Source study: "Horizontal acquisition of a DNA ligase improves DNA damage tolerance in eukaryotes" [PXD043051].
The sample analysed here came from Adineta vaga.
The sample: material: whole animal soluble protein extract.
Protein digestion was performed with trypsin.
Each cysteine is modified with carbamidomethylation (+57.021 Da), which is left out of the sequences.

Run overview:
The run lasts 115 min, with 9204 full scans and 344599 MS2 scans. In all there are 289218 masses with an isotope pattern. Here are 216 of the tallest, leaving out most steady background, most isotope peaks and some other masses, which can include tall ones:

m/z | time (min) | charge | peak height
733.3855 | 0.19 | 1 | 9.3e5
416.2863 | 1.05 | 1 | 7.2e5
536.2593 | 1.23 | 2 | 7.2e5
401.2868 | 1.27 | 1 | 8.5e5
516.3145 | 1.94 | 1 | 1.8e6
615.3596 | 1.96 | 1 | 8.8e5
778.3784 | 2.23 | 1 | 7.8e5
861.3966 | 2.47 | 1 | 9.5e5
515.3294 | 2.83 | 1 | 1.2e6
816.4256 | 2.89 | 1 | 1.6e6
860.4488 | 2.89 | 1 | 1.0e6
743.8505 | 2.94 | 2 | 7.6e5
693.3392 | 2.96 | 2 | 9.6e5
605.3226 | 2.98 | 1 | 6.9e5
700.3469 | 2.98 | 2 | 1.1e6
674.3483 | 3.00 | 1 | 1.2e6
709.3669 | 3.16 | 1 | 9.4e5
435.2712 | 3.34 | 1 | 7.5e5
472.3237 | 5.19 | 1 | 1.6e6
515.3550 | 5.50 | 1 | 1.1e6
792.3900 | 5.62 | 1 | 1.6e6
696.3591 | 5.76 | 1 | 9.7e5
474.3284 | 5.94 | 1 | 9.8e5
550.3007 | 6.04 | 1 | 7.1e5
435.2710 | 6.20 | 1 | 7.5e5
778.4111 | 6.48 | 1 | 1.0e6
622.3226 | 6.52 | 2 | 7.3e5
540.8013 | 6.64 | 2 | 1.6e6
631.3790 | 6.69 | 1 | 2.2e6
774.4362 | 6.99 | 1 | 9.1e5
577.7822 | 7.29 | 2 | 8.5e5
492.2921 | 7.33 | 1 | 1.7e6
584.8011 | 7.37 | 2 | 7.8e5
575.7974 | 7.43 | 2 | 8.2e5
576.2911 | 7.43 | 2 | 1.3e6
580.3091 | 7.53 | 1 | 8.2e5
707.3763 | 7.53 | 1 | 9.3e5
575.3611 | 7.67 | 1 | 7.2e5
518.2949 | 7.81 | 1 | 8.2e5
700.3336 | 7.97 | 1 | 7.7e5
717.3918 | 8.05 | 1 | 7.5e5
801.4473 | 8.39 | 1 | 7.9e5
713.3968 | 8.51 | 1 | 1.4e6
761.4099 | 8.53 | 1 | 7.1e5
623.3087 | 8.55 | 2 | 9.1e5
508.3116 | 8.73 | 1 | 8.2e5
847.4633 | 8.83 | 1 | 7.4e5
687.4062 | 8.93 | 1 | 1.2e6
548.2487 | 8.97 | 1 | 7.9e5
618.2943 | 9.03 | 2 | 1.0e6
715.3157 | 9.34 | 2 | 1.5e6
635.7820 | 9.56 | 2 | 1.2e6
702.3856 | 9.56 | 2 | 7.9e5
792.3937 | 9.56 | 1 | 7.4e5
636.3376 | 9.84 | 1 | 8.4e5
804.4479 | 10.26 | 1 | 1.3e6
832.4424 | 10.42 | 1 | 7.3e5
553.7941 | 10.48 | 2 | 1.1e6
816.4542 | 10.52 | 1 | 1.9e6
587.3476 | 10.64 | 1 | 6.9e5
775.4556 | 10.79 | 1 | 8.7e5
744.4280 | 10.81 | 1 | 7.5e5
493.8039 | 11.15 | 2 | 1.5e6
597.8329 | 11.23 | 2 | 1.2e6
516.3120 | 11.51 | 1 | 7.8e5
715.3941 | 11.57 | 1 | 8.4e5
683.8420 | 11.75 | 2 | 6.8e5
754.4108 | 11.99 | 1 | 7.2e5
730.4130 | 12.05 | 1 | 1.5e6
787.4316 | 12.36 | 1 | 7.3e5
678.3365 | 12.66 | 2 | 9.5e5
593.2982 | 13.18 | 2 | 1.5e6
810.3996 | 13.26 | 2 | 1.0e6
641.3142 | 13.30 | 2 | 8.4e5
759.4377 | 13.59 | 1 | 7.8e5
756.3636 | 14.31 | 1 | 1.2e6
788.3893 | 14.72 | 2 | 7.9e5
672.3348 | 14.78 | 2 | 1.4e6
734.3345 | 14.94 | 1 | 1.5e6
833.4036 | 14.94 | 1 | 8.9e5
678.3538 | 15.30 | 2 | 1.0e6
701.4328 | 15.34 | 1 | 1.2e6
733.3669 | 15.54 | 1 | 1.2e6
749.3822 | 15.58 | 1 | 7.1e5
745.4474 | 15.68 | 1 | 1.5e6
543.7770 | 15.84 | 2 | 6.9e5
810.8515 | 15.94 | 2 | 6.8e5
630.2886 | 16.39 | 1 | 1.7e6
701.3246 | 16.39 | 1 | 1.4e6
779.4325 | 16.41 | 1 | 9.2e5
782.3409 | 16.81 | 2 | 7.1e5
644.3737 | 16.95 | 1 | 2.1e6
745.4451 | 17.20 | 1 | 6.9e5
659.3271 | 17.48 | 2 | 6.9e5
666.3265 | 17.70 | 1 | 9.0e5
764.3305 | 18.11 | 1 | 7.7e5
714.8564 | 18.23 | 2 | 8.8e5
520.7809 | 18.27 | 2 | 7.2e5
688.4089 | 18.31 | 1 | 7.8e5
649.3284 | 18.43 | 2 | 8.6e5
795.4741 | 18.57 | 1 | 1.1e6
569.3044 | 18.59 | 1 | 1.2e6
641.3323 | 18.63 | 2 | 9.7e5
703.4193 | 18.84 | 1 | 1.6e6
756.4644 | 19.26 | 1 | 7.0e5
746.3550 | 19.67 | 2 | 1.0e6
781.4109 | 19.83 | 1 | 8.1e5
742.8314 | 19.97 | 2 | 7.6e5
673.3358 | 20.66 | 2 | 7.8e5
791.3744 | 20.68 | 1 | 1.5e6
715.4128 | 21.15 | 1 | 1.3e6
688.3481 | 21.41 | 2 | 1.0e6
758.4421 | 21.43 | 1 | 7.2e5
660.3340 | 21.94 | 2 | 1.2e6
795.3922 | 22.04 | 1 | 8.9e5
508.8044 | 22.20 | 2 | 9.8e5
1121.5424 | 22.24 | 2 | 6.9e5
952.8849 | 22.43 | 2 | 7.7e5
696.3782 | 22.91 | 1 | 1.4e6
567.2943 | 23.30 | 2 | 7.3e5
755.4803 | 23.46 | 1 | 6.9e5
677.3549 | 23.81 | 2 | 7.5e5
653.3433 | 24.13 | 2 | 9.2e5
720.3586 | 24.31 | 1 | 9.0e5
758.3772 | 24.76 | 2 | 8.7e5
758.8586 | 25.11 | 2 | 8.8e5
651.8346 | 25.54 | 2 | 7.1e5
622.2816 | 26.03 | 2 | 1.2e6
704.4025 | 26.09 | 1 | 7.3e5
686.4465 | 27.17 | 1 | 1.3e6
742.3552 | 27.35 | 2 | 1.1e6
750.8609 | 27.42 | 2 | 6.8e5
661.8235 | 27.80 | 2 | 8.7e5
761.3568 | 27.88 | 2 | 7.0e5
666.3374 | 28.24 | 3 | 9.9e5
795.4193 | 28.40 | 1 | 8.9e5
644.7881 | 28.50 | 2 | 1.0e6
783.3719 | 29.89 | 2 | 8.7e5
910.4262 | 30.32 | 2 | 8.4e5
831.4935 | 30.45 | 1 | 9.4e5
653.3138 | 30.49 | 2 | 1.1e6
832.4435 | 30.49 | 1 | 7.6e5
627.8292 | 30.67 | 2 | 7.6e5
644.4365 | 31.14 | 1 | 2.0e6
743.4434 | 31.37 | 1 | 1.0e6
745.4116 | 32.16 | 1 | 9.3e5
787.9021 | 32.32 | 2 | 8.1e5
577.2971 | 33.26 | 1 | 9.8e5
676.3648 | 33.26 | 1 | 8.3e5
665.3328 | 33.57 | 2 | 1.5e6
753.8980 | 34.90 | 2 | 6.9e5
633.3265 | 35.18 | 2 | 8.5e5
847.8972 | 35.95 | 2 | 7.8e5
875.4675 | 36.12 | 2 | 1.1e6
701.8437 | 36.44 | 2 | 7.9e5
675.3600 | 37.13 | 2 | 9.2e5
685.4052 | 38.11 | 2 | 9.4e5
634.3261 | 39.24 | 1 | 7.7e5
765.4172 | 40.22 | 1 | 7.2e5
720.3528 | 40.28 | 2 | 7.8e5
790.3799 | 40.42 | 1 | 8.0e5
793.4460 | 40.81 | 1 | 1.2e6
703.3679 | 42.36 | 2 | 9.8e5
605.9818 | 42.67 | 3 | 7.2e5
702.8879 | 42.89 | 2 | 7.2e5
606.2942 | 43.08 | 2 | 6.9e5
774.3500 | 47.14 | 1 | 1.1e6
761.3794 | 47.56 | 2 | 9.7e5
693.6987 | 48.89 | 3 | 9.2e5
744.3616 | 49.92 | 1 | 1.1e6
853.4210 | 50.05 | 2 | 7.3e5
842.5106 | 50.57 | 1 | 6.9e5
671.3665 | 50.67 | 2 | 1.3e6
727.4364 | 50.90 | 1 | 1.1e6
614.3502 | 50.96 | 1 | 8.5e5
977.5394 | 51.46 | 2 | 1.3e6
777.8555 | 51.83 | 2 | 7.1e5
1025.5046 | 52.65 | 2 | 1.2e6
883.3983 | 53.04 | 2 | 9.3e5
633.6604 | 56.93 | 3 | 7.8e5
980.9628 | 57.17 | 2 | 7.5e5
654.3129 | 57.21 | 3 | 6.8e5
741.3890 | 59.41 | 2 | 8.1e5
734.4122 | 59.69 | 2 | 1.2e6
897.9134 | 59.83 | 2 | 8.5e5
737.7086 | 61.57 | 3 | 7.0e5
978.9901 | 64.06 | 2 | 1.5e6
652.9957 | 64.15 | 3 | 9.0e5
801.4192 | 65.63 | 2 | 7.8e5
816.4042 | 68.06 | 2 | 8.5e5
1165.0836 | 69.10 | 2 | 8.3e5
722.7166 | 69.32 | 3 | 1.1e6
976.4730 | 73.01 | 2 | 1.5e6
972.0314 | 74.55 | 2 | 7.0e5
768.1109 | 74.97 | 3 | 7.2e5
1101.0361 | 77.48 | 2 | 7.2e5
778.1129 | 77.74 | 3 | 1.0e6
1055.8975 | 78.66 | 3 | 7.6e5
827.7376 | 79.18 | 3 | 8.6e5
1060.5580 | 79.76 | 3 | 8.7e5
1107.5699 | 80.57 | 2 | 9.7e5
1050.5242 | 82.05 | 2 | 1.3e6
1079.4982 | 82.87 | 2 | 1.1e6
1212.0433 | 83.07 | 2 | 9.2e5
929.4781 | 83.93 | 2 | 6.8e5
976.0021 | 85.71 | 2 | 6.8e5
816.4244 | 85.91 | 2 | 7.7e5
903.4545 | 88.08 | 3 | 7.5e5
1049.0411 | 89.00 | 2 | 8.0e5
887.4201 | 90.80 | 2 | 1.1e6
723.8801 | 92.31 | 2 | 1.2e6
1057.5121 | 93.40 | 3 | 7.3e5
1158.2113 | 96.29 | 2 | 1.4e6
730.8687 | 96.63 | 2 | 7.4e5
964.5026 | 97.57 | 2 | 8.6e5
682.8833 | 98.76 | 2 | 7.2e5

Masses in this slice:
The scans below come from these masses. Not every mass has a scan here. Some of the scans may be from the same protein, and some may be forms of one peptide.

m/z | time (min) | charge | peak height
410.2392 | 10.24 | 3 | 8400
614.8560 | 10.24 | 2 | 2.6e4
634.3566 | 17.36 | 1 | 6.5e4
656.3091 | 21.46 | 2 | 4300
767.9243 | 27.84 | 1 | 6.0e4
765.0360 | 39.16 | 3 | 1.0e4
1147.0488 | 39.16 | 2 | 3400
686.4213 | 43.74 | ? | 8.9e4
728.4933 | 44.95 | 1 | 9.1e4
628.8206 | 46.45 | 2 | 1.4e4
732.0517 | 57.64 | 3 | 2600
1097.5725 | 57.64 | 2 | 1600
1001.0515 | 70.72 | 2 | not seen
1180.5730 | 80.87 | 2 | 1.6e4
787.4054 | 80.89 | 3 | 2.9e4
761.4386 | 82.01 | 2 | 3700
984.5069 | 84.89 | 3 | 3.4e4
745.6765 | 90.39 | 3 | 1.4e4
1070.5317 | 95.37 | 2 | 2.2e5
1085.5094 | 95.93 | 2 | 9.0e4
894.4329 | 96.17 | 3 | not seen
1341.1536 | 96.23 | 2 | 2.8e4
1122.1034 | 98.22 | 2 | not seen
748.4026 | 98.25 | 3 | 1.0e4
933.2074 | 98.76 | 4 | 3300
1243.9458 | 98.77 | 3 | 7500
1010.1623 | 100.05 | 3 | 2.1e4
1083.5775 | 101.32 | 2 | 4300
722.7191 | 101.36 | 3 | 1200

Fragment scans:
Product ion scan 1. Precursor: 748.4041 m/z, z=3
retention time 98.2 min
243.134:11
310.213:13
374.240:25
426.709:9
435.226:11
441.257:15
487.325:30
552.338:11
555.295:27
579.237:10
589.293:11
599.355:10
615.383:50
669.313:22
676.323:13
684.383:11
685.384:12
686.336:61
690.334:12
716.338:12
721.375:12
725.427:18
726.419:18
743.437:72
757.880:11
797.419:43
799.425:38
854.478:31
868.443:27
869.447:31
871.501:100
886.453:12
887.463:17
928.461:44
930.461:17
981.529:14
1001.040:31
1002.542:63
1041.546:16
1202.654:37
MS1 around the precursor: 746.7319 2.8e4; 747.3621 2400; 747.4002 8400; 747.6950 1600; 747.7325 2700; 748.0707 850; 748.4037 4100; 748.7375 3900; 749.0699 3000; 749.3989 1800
Best hit: IEPIVMNMISLMQQQINIK
Match probability: 99%
Alternatives: none
Protein: Uncharacterized protein (QVE165_LOCUS46338, A0A815VYZ7, Adineta steineri)
Fragment matches:
  374.24 y3
  487.33 y4
  615.38 y5
  743.44 y6
  871.50 y7
  1002.54 y8
  1202.65 y10
  1001.04 y17 2+
  243.13 b2
  552.34 b5
  797.42 b7
  928.46 b8
  1041.55 b9
  726.42 y6-NH3
  854.48 y7-NH3
  887.46 y15-NH3 2+
  310.21 int(PIV)
  441.26 int(PIVM)
  555.30 int(PIVMN)
  686.34 int(PIVMNM)

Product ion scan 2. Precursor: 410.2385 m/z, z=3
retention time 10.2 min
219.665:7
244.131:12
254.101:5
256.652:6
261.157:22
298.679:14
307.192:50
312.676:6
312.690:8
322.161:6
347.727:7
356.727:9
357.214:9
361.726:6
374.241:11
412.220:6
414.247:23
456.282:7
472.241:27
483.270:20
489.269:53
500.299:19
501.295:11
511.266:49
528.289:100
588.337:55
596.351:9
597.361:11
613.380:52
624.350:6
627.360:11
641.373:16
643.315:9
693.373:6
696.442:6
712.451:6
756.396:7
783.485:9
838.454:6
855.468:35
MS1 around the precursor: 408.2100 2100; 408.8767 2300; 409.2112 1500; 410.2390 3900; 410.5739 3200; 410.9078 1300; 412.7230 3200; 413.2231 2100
Best hit: RKENIVDLNK
Match probability: 99%
Alternatives: none
Protein: U6 snRNA-associated Sm-like protein LSm7 (EDS130_LOCUS9306, A0A816HMB7, Adineta ricciae)
Fragment matches:
  261.16 y2
  374.24 y3
  489.27 y4
  588.34 y5
  414.25 b3
  528.29 b4
  641.37 b5
  855.47 b7
  244.13 y2-NH3
  357.21 y3-NH3
  472.24 y4-NH3
  511.27 b4-NH3
  624.35 b5-NH3
  312.68 b5-NH3 2+
  500.30 a4
  613.38 a5

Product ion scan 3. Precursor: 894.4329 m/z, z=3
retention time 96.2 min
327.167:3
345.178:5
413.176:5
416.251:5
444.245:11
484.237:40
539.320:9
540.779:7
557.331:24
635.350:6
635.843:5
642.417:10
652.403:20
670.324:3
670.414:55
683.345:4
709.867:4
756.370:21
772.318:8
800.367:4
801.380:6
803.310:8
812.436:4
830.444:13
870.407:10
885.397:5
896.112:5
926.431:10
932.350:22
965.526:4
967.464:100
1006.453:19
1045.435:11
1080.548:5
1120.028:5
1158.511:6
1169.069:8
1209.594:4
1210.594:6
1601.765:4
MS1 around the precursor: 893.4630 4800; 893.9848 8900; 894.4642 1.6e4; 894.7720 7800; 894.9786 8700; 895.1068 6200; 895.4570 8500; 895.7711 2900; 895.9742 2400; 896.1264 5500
Best hit: GTSVVLICPLDGMEEIPNPFVQHE
Match probability: 90%
Alternatives: none
Protein: U6 snRNA-associated Sm-like protein LSm7 (EDS130_LOCUS9306, A0A816HMB7, Adineta ricciae)
Fragment matches:
  413.18 y3
  756.37 y6
  870.41 y7
  967.46 y8
  484.24 y8 2+
  1080.55 y9
  540.78 y9 2+
  1209.59 y10
  926.43 y16 2+
  1006.45 y17 2+
  1169.07 y20 2+
  345.18 b4
  444.25 b5
  557.33 b6
  670.41 b7
  830.44 b8
  1601.77 b15
  327.17 b4-H2O
  539.32 b6-H2O
  652.40 b7-H2O
  812.44 b8-H2O
  416.25 a5
  642.42 a7
  1210.59 y10 isotope

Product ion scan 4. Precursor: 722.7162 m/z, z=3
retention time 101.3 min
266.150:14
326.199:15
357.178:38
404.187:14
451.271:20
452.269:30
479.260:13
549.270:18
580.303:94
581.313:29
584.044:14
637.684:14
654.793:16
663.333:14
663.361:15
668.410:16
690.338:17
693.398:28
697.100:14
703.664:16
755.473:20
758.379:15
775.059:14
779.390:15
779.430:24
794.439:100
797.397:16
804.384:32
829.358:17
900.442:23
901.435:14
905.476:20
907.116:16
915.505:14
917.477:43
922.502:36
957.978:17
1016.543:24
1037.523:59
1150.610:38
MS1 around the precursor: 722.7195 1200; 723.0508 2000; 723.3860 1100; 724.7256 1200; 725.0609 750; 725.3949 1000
Best hit: GYDQLLNLVLDQTIEYLR
Match probability: 99%
Alternatives: none
Protein: U6 snRNA-associated Sm-like protein LSm7 (EDS130_LOCUS9306, A0A816HMB7, Adineta ricciae)
Fragment matches:
  451.27 y3
  580.30 y4
  693.40 y5
  794.44 y6
  922.50 y7
  1037.52 y8
  1150.61 y9
  690.34 b6
  804.38 b7
  917.48 b8
  1016.54 b9
  905.48 y7-NH3
  900.44 b8-NH3
  357.18 int(DQL)

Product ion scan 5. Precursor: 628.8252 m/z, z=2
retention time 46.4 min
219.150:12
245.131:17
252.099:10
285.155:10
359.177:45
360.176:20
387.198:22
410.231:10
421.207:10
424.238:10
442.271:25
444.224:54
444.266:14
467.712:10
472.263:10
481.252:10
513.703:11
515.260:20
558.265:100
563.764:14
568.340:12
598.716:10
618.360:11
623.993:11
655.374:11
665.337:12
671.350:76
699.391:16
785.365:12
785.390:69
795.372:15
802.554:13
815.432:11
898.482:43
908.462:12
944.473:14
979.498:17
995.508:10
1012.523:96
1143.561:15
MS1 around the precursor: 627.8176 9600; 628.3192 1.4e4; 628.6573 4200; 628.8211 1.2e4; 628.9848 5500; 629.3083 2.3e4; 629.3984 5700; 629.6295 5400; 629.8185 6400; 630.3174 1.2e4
Best hit: LMNLNINGPDR
Match probability: 99%
Alternatives: none
Protein: a variant or close relative of Uncharacterized protein (QVE165_LOCUS46338, A0A815VYZ7, Adineta steineri)
Fragment matches:
  387.20 y3
  444.22 y4
  558.27 y5
  671.35 y6
  785.39 y7
  898.48 y8
  1012.52 y9
  1143.56 y10
  245.13 b2
  359.18 b3
  472.26 b4
  699.39 b6
  995.51 y9-NH3
  563.76 y10-NH3 2+
  444.27 a4
  285.16 int(ING)

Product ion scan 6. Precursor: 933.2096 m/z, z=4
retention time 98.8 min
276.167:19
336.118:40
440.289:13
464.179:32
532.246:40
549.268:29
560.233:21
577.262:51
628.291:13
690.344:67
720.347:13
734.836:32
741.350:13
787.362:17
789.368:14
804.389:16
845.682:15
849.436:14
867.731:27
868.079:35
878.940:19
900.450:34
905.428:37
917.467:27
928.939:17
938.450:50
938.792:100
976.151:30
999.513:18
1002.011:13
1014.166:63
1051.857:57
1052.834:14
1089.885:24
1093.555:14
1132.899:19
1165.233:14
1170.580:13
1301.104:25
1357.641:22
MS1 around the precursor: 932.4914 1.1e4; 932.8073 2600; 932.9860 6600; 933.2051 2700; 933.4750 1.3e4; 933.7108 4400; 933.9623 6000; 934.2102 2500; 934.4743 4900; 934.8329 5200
Against scan 4, the neutral mass is about 1563.68 Da heavier. The peaks in common include scan 4's b6, b7 and b8.
Best hit: GYDQLLNLVLDQTIEYLRDPDDEYKISEDTR
Match probability: 90%
Alternatives: none
Protein: U6 snRNA-associated Sm-like protein LSm7 (EDS130_LOCUS9306, A0A816HMB7, Adineta ricciae)
Fragment matches:
  276.17 y2
  720.35 y6
  628.29 y10 2+
  1301.10 y21 2+
  867.73 y21 3+
  1357.64 y22 2+
  905.43 y22 3+
  938.45 y23 3+
  976.15 y24 3+
  1014.17 y25 3+
  1051.86 y26 3+
  849.44 y28 4+
  1170.58 y29 3+
  336.12 b3
  464.18 b4
  577.26 b5
  690.34 b6
  804.39 b7
  917.47 b8
  560.23 b5-NH3
  787.36 b7-NH3
  900.45 b8-NH3
  999.51 b9-NH3
  549.27 a5
  928.94 prec-NH3 4+
  440.29 int(LNLV)
  938.79 y23 3+ isotope

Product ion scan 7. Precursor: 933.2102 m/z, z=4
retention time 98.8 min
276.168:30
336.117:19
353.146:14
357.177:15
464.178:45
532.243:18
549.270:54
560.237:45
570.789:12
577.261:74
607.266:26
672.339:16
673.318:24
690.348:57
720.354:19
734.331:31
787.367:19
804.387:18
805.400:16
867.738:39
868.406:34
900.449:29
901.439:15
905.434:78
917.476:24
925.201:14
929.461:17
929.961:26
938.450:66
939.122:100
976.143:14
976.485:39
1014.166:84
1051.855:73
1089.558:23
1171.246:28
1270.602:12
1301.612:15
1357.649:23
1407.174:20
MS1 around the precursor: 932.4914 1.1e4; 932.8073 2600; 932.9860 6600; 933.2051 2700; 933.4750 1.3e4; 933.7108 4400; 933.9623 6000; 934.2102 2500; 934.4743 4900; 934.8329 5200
The same precursor as scan 6 and at about the same time. Shared peaks include that scan's y6, y21 3+, y22 2+, y22 3+, y23 3+, y24 3+, y25 3+ and y26 3+.
Best hit: GYDQLLNLVLDQTIEYLRDPDDEYKISEDTR
Match probability: 90%
Alternatives: none
Protein: U6 snRNA-associated Sm-like protein LSm7 (EDS130_LOCUS9306, A0A816HMB7, Adineta ricciae)
Fragment matches:
  276.17 y2
  607.27 y5
  720.35 y6
  570.79 y9 2+
  734.33 y12 2+
  867.74 y21 3+
  1357.65 y22 2+
  905.43 y22 3+
  1407.17 y23 2+
  938.45 y23 3+
  976.14 y24 3+
  1014.17 y25 3+
  1051.86 y26 3+
  1089.56 y27 3+
  336.12 b3
  464.18 b4
  577.26 b5
  690.35 b6
  804.39 b7
  917.48 b8
  560.24 b5-NH3
  672.34 b6-H2O
  673.32 b6-NH3
  787.37 b7-NH3
  900.45 b8-NH3
  549.27 a5
  357.18 int(DQL)
  976.49 y24 3+ isotope

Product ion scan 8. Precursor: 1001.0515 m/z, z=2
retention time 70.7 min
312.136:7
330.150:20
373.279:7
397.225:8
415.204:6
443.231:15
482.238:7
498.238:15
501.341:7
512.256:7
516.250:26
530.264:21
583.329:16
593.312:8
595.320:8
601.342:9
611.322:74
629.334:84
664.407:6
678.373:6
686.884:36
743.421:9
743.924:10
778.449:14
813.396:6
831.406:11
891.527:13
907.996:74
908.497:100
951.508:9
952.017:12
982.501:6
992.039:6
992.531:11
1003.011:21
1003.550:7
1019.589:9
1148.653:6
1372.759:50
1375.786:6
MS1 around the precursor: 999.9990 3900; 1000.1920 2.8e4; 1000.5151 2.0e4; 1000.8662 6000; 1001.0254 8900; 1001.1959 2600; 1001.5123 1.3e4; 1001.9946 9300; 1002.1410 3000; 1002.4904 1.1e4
Best hit: VSPMTIPQQQINYQLLK
Match probability: 50%
Alternatives: VSPMTLPQQQINYQLLK (50%)
The I/L forms fit the peaks equally well.
Protein: Uncharacterized protein (QVE165_LOCUS46338, A0A815VYZ7, Adineta steineri)
Fragment matches, taking the likeliest candidate:
  373.28 y3
  501.34 y4
  664.41 y5
  778.45 y6
  891.53 y7
  1019.59 y8
  1372.76 y11
  686.88 y11 2+
  743.42 y12 2+
  908.00 y15 2+
  951.51 y16 2+
  415.20 b4
  516.25 b5
  629.33 b6
  982.50 b9
  678.37 y11-NH3 2+
  498.24 b5-H2O
  611.32 b6-H2O
  601.34 a6
  992.04 prec-H2O 2+
  992.53 prec-NH3 2+
  312.14 int(PMT-H2O)
  330.15 int(PMT)
  443.23 int(PMTI)
  482.24 int(PQQQ)
  595.32 int(PQQQI)
  743.92 y12 2+ isotope
  908.50 y15 2+ isotope
  952.02 y16 2+ isotope

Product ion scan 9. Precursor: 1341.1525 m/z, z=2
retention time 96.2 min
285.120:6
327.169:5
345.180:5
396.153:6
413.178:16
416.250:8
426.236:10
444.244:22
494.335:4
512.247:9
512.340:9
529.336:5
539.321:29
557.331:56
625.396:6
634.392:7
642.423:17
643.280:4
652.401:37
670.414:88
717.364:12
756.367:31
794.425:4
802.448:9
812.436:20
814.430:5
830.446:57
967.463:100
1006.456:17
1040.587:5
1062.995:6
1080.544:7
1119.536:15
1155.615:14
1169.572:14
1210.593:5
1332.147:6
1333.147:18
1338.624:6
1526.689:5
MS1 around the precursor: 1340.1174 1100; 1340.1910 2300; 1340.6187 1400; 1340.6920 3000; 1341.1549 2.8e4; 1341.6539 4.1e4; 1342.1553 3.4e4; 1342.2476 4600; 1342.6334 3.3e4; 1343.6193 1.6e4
Same neutral mass as scan 3, in a different charge state and at about the same time. The peaks in common include scan 3's b6, b7, b8, y3, y6, y8, y9 and y17 2+.
Best hit: GTSVVLICPLDGMEEIPNPFVQHE
Match probability: 99%
Alternatives: none
Protein: U6 snRNA-associated Sm-like protein LSm7 (EDS130_LOCUS9306, A0A816HMB7, Adineta ricciae)
Fragment matches:
  285.12 y2
  413.18 y3
  512.25 y4
  756.37 y6
  967.46 y8
  1080.54 y9
  1338.62 y11
  1526.69 y13
  1006.46 y17 2+
  1063.00 y18 2+
  1119.54 y19 2+
  345.18 b4
  444.24 b5
  557.33 b6
  670.41 b7
  830.45 b8
  1040.59 b10
  1155.62 b11
  396.15 y3-NH3
  327.17 b4-H2O
  426.24 b5-H2O
  539.32 b6-H2O
  652.40 b7-H2O
  812.44 b8-H2O
  416.25 a5
  529.34 a6
  642.42 a7
  802.45 a8
  1332.15 prec-H2O 2+
  643.28 int(PLDGME)

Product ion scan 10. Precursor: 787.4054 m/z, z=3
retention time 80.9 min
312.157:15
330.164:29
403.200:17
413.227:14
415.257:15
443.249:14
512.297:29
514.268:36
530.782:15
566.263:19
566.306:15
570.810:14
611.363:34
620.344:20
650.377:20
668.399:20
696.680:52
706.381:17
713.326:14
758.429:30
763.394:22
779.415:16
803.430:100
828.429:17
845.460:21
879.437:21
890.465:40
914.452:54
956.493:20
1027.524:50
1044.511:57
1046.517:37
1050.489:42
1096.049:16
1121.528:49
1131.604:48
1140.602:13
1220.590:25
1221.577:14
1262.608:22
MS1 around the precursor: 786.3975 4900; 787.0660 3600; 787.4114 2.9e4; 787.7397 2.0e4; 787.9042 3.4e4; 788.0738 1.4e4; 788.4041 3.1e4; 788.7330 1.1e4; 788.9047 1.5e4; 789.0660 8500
Best hit: LLVNDLCQAIVACSPPTYTPK
Match probability: 99%
Alternatives: none
Protein: a variant or close relative of Uncharacterized protein (QVE165_LOCUS46338, A0A815VYZ7, Adineta steineri)
Fragment matches:
  706.38 y6
  803.43 y7
  890.47 y8
  1050.49 y9
  1121.53 y10
  1220.59 y11
  668.40 b6
  828.43 b7
  956.49 b8
  1027.52 b9
  1140.60 b10
  650.38 b6-H2O

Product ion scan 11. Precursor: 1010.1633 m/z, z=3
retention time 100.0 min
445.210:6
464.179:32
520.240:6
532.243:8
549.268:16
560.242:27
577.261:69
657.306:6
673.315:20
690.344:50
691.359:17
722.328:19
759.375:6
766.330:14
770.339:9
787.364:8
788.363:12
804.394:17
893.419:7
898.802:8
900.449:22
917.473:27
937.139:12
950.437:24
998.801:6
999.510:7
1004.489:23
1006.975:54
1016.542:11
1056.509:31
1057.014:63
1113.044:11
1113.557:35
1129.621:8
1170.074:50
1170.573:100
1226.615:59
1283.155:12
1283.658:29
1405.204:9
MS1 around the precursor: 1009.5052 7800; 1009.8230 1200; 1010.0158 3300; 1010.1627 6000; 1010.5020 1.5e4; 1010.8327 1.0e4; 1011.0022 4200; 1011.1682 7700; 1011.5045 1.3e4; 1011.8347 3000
Compared with scan 6, the neutral mass is about 701.34 Da lighter. Shared peaks include scan 6's b4, b5, b6, b7 and b8. Moved by the same mass, divided by the ion's charge: scan 6's y21 2+ to 950.44 (y15 2+ here), y22 2+ to 1006.98 (y16 2+ here).
Best hit: GYDQLLNLVLDQTIEYLRDPDDEYK
Match probability: 90%
Alternatives: none
Protein: U6 snRNA-associated Sm-like protein LSm7 (EDS130_LOCUS9306, A0A816HMB7, Adineta ricciae)
Fragment matches:
  766.33 y6
  657.31 y10 2+
  950.44 y15 2+
  1006.98 y16 2+
  1056.51 y17 2+
  1113.04 y18 2+
  1170.07 y19 2+
  1226.62 y20 2+
  1283.16 y21 2+
  464.18 b4
  577.26 b5
  690.34 b6
  804.39 b7
  917.47 b8
  1016.54 b9
  1129.62 b10
  560.24 b5-NH3
  673.32 b6-NH3
  787.36 b7-NH3
  900.45 b8-NH3
  999.51 b9-NH3
  549.27 a5
  1004.49 prec-NH3 3+
  520.24 int(YDQL)
  1057.01 y17 2+ isotope
  1170.57 y19 2+ isotope
  1283.66 y21 2+ isotope

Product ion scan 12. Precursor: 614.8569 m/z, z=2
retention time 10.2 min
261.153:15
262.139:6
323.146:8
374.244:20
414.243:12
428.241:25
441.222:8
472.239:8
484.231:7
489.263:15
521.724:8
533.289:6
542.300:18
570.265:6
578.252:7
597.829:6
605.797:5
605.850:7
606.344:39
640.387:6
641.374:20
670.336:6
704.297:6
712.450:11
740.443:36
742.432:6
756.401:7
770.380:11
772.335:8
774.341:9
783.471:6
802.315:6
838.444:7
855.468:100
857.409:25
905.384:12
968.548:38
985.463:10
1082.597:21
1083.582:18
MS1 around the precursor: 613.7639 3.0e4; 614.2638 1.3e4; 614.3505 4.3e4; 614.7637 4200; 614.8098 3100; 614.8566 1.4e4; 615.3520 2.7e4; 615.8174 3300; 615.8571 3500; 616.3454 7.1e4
Same neutral mass as scan 2, at another charge and at about the same time. The peaks in common include scan 2's b3, b5, b7, y2, y3 and y4.
Best hit: RKENIVDLNK
Match probability: 99%
Alternatives: none
Protein: U6 snRNA-associated Sm-like protein LSm7 (EDS130_LOCUS9306, A0A816HMB7, Adineta ricciae)
Fragment matches:
  261.15 y2
  374.24 y3
  489.26 y4
  414.24 b3
  641.37 b5
  740.44 b6
  855.47 b7
  428.24 b7 2+
  968.55 b8
  1082.60 b9
  472.24 y4-NH3
  838.44 b7-NH3
  533.29 b9-NH3 2+
  712.45 a6
  605.85 prec-H2O 2+
  606.34 prec-NH3 2+

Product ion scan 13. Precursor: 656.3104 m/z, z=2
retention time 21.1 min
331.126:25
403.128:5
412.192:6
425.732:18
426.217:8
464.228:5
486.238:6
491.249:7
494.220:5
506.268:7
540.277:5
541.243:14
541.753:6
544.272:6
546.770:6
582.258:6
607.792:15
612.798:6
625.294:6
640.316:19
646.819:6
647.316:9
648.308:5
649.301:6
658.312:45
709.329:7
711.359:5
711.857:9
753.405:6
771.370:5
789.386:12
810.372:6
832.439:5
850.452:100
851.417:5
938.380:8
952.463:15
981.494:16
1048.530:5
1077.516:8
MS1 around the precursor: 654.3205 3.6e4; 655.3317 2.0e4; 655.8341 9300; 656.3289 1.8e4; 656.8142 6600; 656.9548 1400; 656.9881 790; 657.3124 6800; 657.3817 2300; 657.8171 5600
Best hit: SDQMPIVDNHR
Match probability: 99%
Alternatives: none
Protein: Uncharacterized protein (QVE165_LOCUS46338, A0A815VYZ7, Adineta steineri)
Fragment matches:
  426.22 y3
  541.24 y4
  640.32 y5
  753.41 y6
  850.45 y7
  425.73 y7 2+
  981.49 y8
  491.25 y8 2+
  612.80 y10 2+
  331.13 b3
  771.37 b7
  832.44 y7-H2O
  546.77 y9-NH3 2+
  647.32 prec-H2O 2+

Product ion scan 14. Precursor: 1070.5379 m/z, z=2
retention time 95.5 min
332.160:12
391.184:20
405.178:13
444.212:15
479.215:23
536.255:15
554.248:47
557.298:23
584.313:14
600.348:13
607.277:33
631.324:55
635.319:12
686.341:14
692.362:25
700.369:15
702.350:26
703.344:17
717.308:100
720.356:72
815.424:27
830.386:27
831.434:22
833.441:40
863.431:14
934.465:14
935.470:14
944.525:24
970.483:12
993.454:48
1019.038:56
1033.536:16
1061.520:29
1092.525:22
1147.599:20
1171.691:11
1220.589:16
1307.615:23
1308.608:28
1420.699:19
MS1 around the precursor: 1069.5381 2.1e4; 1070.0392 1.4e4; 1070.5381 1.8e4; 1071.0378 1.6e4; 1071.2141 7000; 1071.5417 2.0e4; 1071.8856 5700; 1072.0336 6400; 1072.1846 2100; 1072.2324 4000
Best hit: TTFEQLLSQVYIYYDEK
Match probability: 99%
Alternatives: none
Protein: Uncharacterized protein (QVE165_LOCUS46338, A0A815VYZ7, Adineta steineri)
Fragment matches:
  391.18 y3
  554.25 y4
  717.31 y5
  830.39 y6
  993.45 y7
  1092.53 y8
  1220.59 y9
  1307.62 y10
  1420.70 y11
  831.43 y13 2+
  479.22 b4
  607.28 b5
  720.36 b6
  833.44 b7
  1147.60 b10
  332.16 b3-H2O
  702.35 b6-H2O
  815.42 b7-H2O
  692.36 a6
  1061.52 prec-H2O 2+
  405.18 int(FEQ)
  1308.61 y10 isotope
Likely interfering peptide: DDLFNTNATIVADLVSACAK (2+), giving y6 635.32, y8 863.43, y9 934.47, y10 1033.54

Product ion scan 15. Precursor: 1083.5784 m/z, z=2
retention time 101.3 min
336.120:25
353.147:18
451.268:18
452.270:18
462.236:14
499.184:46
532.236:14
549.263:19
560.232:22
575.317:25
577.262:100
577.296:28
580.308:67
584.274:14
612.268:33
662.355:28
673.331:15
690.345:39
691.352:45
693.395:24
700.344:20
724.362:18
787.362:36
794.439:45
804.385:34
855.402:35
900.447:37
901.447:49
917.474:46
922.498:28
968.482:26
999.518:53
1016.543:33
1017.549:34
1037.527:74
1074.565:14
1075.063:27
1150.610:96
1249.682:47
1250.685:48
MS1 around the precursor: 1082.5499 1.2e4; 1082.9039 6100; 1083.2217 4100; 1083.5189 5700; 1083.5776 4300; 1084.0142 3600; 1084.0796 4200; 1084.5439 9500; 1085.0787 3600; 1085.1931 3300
Same neutral mass as scan 4, at another charge and at about the same time. Recurring here: scan 4's b9, y3, y4, y5, y6, y7, y8 and y9.
Best hit: GYDQLLNLVLDQTIEYLR
Match probability: 99%
Alternatives: none
Protein: U6 snRNA-associated Sm-like protein LSm7 (EDS130_LOCUS9306, A0A816HMB7, Adineta ricciae)
Fragment matches:
  451.27 y3
  580.31 y4
  693.40 y5
  794.44 y6
  922.50 y7
  1037.53 y8
  1150.61 y9
  1249.68 y10
  336.12 b3
  577.26 b5
  690.35 b6
  804.39 b7
  917.47 b8
  1016.54 b9
  560.23 b5-NH3
  787.36 b7-NH3
  900.45 b8-NH3
  999.52 b9-NH3
  549.26 a5
  662.36 a6
  1074.57 prec-H2O 2+
  1075.06 prec-NH3 2+
  1017.55 b9 isotope
  1250.69 y10 isotope
Likely interfering peptide: DGYYIGGQCAIIMFDVTSR (2+), giving b4 499.18, y5 577.30, b5 612.27, y6 724.36, y7 855.40, y8 968.48

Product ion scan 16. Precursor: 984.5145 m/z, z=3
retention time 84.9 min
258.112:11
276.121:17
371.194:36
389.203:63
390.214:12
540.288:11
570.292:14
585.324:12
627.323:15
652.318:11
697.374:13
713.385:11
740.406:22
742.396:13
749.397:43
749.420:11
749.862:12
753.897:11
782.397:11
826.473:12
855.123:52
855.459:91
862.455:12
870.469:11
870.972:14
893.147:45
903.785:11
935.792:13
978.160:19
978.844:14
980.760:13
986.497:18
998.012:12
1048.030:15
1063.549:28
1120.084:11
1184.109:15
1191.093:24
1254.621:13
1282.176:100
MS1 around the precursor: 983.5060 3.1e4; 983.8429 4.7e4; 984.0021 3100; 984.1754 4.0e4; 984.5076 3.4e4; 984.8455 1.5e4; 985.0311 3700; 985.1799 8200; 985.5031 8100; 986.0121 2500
Best hit: SSTLPVQLMQQLQPQLQYQLSEHVR
Match probability: 90%
Alternatives: none
Protein: Uncharacterized protein (QVE165_LOCUS46338, A0A815VYZ7, Adineta steineri)
Fragment matches:
  540.29 y4
  627.32 y5
  740.41 y6
  749.40 y12 2+
  998.01 y16 2+
  1063.55 y17 2+
  1120.08 y18 2+
  1184.11 y19 2+
  1282.18 y21 2+
  276.12 b3
  389.20 b4
  585.32 b6
  713.39 b7
  826.47 b8
  258.11 b3-H2O
  371.19 b4-H2O
  978.84 prec-NH3 3+
  697.37 int(PVQLMQ)

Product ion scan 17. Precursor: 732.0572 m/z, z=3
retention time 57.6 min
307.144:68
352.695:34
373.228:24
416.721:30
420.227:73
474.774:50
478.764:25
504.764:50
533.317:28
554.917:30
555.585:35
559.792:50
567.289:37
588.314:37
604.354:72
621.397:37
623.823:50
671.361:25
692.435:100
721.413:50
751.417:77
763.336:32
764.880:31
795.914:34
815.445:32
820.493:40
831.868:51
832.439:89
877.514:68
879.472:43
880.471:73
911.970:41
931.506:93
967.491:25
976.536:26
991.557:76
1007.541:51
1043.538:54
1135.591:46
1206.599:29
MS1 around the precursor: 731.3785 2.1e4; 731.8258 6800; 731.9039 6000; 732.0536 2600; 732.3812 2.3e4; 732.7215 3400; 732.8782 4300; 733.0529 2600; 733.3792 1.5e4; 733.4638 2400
Best hit: M[Oxidation]LKPFAQVQQQQFALLCK
Match probability: 98%
Alternatives: none
Protein: Uncharacterized protein (QVE165_LOCUS46338, A0A815VYZ7, Adineta steineri)
Fragment matches:
  307.14 y2
  420.23 y3
  533.32 y4
  604.35 y5
  751.42 y6
  879.47 y7
  1007.54 y8
  1135.59 y9
  352.70 b6 2+
  832.44 b7
  416.72 b7 2+
  931.51 b8
  795.91 b13 2+
  559.79 y9-NH3 2+
  623.82 y10-NH3 2+

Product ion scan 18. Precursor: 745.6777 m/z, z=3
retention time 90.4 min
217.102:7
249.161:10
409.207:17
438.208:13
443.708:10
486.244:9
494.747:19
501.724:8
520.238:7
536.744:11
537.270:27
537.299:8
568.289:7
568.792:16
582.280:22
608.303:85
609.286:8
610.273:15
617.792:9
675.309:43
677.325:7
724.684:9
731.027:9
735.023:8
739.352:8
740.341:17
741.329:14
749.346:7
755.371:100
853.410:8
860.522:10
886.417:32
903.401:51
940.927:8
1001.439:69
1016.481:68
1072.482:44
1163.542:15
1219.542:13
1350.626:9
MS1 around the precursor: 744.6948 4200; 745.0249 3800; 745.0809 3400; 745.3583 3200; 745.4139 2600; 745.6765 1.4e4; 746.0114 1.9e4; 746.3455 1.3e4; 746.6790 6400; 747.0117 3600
Best hit: YLNHPDYLFADMFAQFN[Deamidated]K
Match probability: 95%
Alternatives: none
Protein: Uncharacterized protein (QVE165_LOCUS46338, A0A815VYZ7, Adineta steineri)
Fragment matches:
  409.21 y3
  537.27 y4
  608.30 y5
  755.37 y6
  886.42 y7
  443.71 y7 2+
  1001.44 y8
  1072.48 y9
  536.74 y9 2+
  1219.54 y10
  610.27 y10 2+
  740.34 b6
  903.40 b7
  1016.48 b8
  1163.54 b9
  582.28 b9 2+
  617.79 b10 2+
  675.31 b11 2+
  520.24 y4-NH3
  739.35 y12-H2O 2+
  609.29 b10-NH3 2+
  249.16 a2

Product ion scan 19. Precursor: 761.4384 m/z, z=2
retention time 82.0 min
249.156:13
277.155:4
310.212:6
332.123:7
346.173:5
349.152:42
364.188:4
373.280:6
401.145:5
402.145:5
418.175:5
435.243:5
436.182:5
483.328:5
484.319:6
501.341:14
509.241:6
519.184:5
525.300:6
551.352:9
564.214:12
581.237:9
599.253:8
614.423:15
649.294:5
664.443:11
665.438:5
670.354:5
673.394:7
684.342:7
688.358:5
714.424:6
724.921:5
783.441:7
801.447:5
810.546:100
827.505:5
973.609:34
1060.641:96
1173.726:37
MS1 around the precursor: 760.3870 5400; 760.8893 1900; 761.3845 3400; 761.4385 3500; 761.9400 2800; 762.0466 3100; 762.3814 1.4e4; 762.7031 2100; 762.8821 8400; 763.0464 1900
Best hit: GQYISYPVLQLLK
Match probability: 99%
Alternatives: none
Protein: Uncharacterized protein (QVE165_LOCUS46338, A0A815VYZ7, Adineta steineri)
Fragment matches:
  373.28 y3
  501.34 y4
  614.42 y5
  810.55 y7
  973.61 y8
  1060.64 y9
  1173.73 y10
  349.15 b3
  483.33 y4-H2O
  484.32 y4-NH3
  332.12 b3-NH3
  277.16 int(YI)
  310.21 int(PVL)
  364.19 int(YIS)
  551.35 int(PVLQL)
  664.44 int(PVLQLL)

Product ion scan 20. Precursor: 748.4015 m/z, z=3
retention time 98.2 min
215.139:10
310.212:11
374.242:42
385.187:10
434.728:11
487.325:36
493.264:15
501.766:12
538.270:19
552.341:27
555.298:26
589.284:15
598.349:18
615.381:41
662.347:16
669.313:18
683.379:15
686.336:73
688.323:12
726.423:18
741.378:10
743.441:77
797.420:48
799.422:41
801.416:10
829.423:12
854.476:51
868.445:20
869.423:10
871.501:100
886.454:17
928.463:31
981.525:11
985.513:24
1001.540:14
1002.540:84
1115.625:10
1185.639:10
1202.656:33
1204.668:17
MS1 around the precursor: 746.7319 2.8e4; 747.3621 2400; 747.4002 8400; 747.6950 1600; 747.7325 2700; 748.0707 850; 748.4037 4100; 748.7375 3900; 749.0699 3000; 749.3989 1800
The same precursor as scan 1 and at about the same time. The peaks in common include scan 1's b8, y3, y4, y5, y6, y7, y8 and y10.
Best hit: IEPIVMNMISLMQQQINIK
Match probability: 99%
Alternatives: none
Protein: Uncharacterized protein (QVE165_LOCUS46338, A0A815VYZ7, Adineta steineri)
Fragment matches:
  374.24 y3
  487.33 y4
  615.38 y5
  743.44 y6
  871.50 y7
  1002.54 y8
  1115.63 y9
  1202.66 y10
  552.34 b5
  683.38 b6
  797.42 b7
  928.46 b8
  598.35 y5-NH3
  854.48 y7-NH3
  985.51 y8-NH3
  493.26 y8-NH3 2+
  1185.64 y10-NH3
  215.14 a2
  310.21 int(PIV)
  555.30 int(PIVMN)
  686.34 int(PIVMNM)

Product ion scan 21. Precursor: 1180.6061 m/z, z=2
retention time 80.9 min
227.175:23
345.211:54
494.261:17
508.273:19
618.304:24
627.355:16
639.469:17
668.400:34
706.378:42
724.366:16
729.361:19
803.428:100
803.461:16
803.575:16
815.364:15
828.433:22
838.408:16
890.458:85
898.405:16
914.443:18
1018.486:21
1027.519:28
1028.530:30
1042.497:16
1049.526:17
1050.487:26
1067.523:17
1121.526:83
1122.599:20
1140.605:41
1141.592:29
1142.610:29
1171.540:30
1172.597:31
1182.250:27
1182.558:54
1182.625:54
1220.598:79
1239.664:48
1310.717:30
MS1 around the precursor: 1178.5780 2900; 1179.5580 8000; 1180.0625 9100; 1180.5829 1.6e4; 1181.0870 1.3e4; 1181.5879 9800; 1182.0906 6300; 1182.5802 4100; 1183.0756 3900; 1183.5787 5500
The same neutral mass as scan 10, at another charge and at about the same time. Shared peaks include that scan's b9, b10, y6, y7, y8, y9, y10 and y11.
Best hit: LLVNDLCQAIVACSPPTYTPK
Match probability: 99%
Alternatives: none
Protein: a variant or close relative of Uncharacterized protein (QVE165_LOCUS46338, A0A815VYZ7, Adineta steineri)
Fragment matches:
  345.21 y3
  508.27 y4
  706.38 y6
  803.43 y7
  890.46 y8
  1050.49 y9
  1121.53 y10
  1220.60 y11
  1067.52 y19 2+
  227.18 b2
  668.40 b6
  828.43 b7
  1027.52 b9
  1140.61 b10
  1239.66 b11
  1310.72 b12
  838.41 y15-NH3 2+
  1122.60 b10-H2O
  1028.53 b9 isotope

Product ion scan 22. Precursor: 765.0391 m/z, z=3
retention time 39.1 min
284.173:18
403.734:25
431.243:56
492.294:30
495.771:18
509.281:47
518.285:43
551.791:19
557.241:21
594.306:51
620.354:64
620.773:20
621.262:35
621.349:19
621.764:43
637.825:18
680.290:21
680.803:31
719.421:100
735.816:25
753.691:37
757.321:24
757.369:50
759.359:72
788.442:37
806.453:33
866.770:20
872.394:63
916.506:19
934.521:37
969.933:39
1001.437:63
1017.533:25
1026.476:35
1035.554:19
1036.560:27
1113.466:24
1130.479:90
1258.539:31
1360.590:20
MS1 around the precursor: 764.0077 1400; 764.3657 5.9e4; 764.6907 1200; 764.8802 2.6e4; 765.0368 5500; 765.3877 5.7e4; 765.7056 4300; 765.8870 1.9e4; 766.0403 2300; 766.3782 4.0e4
Best hit: IQLHQVSQTQEEDYYFHK
Match probability: 99%
Alternatives: none
Protein: Uncharacterized protein (QVE165_LOCUS46338, A0A815VYZ7, Adineta steineri)
Fragment matches:
  284.17 y2
  431.24 y3
  594.31 y4
  757.37 y5
  872.39 y6
  1001.44 y7
  1130.48 y8
  1258.54 y9
  680.29 y10 2+
  969.93 y15 2+
  1026.48 y16 2+
  492.29 b4
  620.35 b5
  719.42 b6
  806.45 b7
  403.73 b7 2+
  934.52 b8
  1035.55 b9
  518.29 b9 2+
  1113.47 y8-NH3
  620.77 y9-H2O 2+
  621.26 y9-NH3 2+
  735.82 y11-NH3 2+
  788.44 b7-H2O
  916.51 b8-H2O
  509.28 b9-H2O 2+
  637.83 b11-H2O 2+
  759.36 prec-NH3 3+
  621.76 y9-NH3 2+ isotope

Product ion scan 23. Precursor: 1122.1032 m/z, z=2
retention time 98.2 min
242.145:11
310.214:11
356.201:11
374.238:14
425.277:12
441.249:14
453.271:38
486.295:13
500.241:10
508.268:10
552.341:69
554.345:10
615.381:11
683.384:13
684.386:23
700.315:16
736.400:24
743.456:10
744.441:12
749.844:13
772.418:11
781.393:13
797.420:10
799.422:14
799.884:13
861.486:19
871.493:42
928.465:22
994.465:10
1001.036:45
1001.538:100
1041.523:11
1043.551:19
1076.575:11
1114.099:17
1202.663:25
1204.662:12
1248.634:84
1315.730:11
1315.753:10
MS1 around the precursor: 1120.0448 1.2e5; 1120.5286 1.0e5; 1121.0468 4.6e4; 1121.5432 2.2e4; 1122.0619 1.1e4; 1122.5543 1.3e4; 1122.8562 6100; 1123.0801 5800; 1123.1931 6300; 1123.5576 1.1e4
The same neutral mass as scan 1, at another charge and at about the same time. Recurring here: scan 1's b5, b7, b8, y3, y5, y7, y10 and y17 2+.
Best hit: IEPIVMNMISLMQQQINIK
Match probability: 99%
Alternatives: none
Protein: Uncharacterized protein (QVE165_LOCUS46338, A0A815VYZ7, Adineta steineri)
Fragment matches:
  374.24 y3
  615.38 y5
  743.46 y6
  871.49 y7
  1202.66 y10
  1315.73 y11
  1001.04 y17 2+
  453.27 b4
  552.34 b5
  683.38 b6
  797.42 b7
  928.47 b8
  425.28 a4
  310.21 int(PIV)
  441.25 int(PIVM)
  1001.54 y17 2+ isotope

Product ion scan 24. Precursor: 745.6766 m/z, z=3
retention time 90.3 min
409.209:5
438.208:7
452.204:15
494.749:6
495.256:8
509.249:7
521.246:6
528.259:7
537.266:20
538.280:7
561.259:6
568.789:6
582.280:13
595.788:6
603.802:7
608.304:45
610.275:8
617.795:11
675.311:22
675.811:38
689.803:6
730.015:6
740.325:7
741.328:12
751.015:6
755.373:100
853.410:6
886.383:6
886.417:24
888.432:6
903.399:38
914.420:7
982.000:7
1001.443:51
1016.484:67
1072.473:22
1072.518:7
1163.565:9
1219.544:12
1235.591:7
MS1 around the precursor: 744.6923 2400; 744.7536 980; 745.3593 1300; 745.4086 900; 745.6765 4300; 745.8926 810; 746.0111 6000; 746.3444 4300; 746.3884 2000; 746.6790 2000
Same precursor as scan 18 and at about the same time. Recurring here: scan 18's y4, y5, y6, y7, y8, y9, y10 and y10 2+.
Best hit: YLNHPDYLFADMFAQFN[Deamidated]K
Match probability: 95%
Alternatives: none
Protein: Uncharacterized protein (QVE165_LOCUS46338, A0A815VYZ7, Adineta steineri)
Fragment matches:
  409.21 y3
  537.27 y4
  608.30 y5
  755.37 y6
  886.42 y7
  1001.44 y8
  1072.47 y9
  1219.54 y10
  610.28 y10 2+
  528.26 b4
  903.40 b7
  452.20 b7 2+
  1016.48 b8
  1163.57 b9
  582.28 b9 2+
  617.80 b10 2+
  675.31 b11 2+
  886.38 b7-NH3

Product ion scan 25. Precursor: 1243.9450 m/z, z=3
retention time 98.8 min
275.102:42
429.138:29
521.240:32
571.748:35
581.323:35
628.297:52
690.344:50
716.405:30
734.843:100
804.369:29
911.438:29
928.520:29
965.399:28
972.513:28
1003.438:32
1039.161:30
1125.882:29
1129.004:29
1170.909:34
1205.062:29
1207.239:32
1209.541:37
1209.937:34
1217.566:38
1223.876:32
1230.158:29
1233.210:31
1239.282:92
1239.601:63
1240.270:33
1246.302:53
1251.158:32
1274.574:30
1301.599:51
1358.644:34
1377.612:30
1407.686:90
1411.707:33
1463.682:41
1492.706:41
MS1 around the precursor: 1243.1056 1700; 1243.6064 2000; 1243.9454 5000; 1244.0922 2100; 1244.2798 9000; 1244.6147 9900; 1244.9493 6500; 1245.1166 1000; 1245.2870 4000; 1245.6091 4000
Best hit: GYDQLLNLVLDQTIEYLRDPDDEYKISEDTR
Match probability: 60%
Alternatives: none
Protein: U6 snRNA-associated Sm-like protein LSm7 (EDS130_LOCUS9306, A0A816HMB7, Adineta ricciae), if the peptide is right
Fragment matches:
  628.30 y10 2+
  690.34 b6

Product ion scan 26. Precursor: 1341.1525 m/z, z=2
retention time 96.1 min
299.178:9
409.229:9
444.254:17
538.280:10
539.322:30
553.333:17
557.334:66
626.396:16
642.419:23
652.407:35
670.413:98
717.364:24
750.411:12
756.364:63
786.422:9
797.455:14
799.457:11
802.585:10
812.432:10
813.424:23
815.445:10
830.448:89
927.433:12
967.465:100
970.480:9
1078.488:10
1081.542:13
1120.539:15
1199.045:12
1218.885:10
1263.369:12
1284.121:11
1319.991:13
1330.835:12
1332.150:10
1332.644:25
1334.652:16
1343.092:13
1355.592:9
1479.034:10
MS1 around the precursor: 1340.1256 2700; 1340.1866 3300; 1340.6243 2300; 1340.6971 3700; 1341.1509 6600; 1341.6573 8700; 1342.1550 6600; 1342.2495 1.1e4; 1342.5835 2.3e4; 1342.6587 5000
The same precursor as scan 9 and at about the same time. Recurring here: that scan's b5, b6, b7, b8, y6 and y8.
Best hit: GTSVVLICPLDGMEEIPNPFVQHE
Match probability: 90%
Alternatives: none
Protein: U6 snRNA-associated Sm-like protein LSm7 (EDS130_LOCUS9306, A0A816HMB7, Adineta ricciae)
Fragment matches:
  756.36 y6
  967.47 y8
  444.25 b5
  557.33 b6
  670.41 b7
  830.45 b8
  539.32 b6-H2O
  652.41 b7-H2O
  812.43 b8-H2O
  642.42 a7
  1332.15 prec-H2O 2+
  1332.64 prec-NH3 2+

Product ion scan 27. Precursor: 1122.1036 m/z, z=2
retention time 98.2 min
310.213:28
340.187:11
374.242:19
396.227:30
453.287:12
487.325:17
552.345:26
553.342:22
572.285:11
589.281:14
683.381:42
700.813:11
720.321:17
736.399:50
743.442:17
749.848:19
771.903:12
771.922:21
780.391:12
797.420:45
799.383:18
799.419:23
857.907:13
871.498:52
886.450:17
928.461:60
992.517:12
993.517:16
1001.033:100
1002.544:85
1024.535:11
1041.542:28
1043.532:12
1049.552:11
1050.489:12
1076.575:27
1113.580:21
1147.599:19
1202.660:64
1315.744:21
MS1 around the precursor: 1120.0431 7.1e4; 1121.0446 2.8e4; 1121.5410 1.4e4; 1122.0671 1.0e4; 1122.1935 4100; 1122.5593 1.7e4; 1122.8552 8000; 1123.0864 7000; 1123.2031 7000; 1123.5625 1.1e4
Same precursor as scan 23 and at about the same time. Recurring here: scan 23's b7, b8, y3, y6, y7, y10, y11 and y17 2+.
Best hit: IEPIVMNMISLMQQQINIK
Match probability: 99%
Alternatives: none
Protein: Uncharacterized protein (QVE165_LOCUS46338, A0A815VYZ7, Adineta steineri)
Fragment matches:
  374.24 y3
  487.33 y4
  743.44 y6
  871.50 y7
  1002.54 y8
  1202.66 y10
  1315.74 y11
  1001.03 y17 2+
  340.19 b3
  552.35 b5
  683.38 b6
  797.42 b7
  928.46 b8
  1041.54 b9
  771.90 y13-H2O 2+
  992.52 y17-NH3 2+
  780.39 b7-NH3
  1024.54 b9-NH3
  1113.58 prec-NH3 2+
  310.21 int(PIV)

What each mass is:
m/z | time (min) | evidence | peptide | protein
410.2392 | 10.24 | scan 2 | RKENIVDLNK | U6 snRNA-associated Sm-like protein LSm7 (A0A816HMB7)
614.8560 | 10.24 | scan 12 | RKENIVDLNK | U6 snRNA-associated Sm-like protein LSm7 (A0A816HMB7)
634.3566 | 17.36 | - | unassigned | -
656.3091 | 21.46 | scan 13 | SDQMPIVDNHR | Uncharacterized protein (A0A815VYZ7)
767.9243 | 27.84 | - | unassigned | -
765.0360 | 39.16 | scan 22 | IQLHQVSQTQEEDYYFHK | Uncharacterized protein (A0A815VYZ7)
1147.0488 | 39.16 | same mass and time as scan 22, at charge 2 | IQLHQVSQTQEEDYYFHK | Uncharacterized protein (A0A815VYZ7)
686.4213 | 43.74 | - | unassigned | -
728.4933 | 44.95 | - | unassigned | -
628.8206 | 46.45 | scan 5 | LMNLNINGPDR | a variant or close relative of Uncharacterized protein (A0A815VYZ7)
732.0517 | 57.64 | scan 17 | M[Oxidation]LKPFAQVQQQQFALLCK | Uncharacterized protein (A0A815VYZ7)
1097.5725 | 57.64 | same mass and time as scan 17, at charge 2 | M[Oxidation]LKPFAQVQQQQFALLCK | Uncharacterized protein (A0A815VYZ7)
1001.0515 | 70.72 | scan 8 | VSPMTIPQQQINYQLLK (I or L uncertain) | Uncharacterized protein (A0A815VYZ7)
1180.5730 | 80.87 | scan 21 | LLVNDLCQAIVACSPPTYTPK | a variant or close relative of Uncharacterized protein (A0A815VYZ7)
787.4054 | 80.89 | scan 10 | LLVNDLCQAIVACSPPTYTPK | a variant or close relative of Uncharacterized protein (A0A815VYZ7)
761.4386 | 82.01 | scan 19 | GQYISYPVLQLLK | Uncharacterized protein (A0A815VYZ7)
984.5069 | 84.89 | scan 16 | SSTLPVQLMQQLQPQLQYQLSEHVR | Uncharacterized protein (A0A815VYZ7)
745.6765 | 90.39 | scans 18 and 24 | YLNHPDYLFADMFAQFN[Deamidated]K | Uncharacterized protein (A0A815VYZ7)
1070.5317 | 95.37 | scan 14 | TTFEQLLSQVYIYYDEK | Uncharacterized protein (A0A815VYZ7)
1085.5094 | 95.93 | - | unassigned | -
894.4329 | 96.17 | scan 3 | GTSVVLICPLDGMEEIPNPFVQHE | U6 snRNA-associated Sm-like protein LSm7 (A0A816HMB7)
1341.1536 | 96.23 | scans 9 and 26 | GTSVVLICPLDGMEEIPNPFVQHE | U6 snRNA-associated Sm-like protein LSm7 (A0A816HMB7)
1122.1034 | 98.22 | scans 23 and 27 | IEPIVMNMISLMQQQINIK | Uncharacterized protein (A0A815VYZ7)
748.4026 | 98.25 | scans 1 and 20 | IEPIVMNMISLMQQQINIK | Uncharacterized protein (A0A815VYZ7)
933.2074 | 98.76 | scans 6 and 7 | GYDQLLNLVLDQTIEYLRDPDDEYKISEDTR | U6 snRNA-associated Sm-like protein LSm7 (A0A816HMB7)
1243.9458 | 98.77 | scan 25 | GYDQLLNLVLDQTIEYLRDPDDEYKISEDTR (uncertain) | U6 snRNA-associated Sm-like protein LSm7 (A0A816HMB7), if the peptide is right
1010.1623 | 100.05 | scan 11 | GYDQLLNLVLDQTIEYLRDPDDEYK | U6 snRNA-associated Sm-like protein LSm7 (A0A816HMB7)
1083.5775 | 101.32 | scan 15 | GYDQLLNLVLDQTIEYLR | U6 snRNA-associated Sm-like protein LSm7 (A0A816HMB7)
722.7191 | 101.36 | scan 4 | GYDQLLNLVLDQTIEYLR | U6 snRNA-associated Sm-like protein LSm7 (A0A816HMB7)

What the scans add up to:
- Scans 1, 5, 8, 10, 13, 14, 16, 17, 18, 19, 20, 21, 22, 23, 24 and 27: 11 peptides of Uncharacterized protein (QVE165_LOCUS46338, A0A815VYZ7, Adineta steineri) or of its close relatives.
- Scans 2, 3, 4, 6, 7, 9, 11, 12, 15 and 26: 5 peptides of U6 snRNA-associated Sm-like protein LSm7 (EDS130_LOCUS9306, A0A816HMB7, Adineta ricciae). These scans cover residues 8-17, 39-69 and 78-101 of its 101 residues. Scan 25 may belong here too.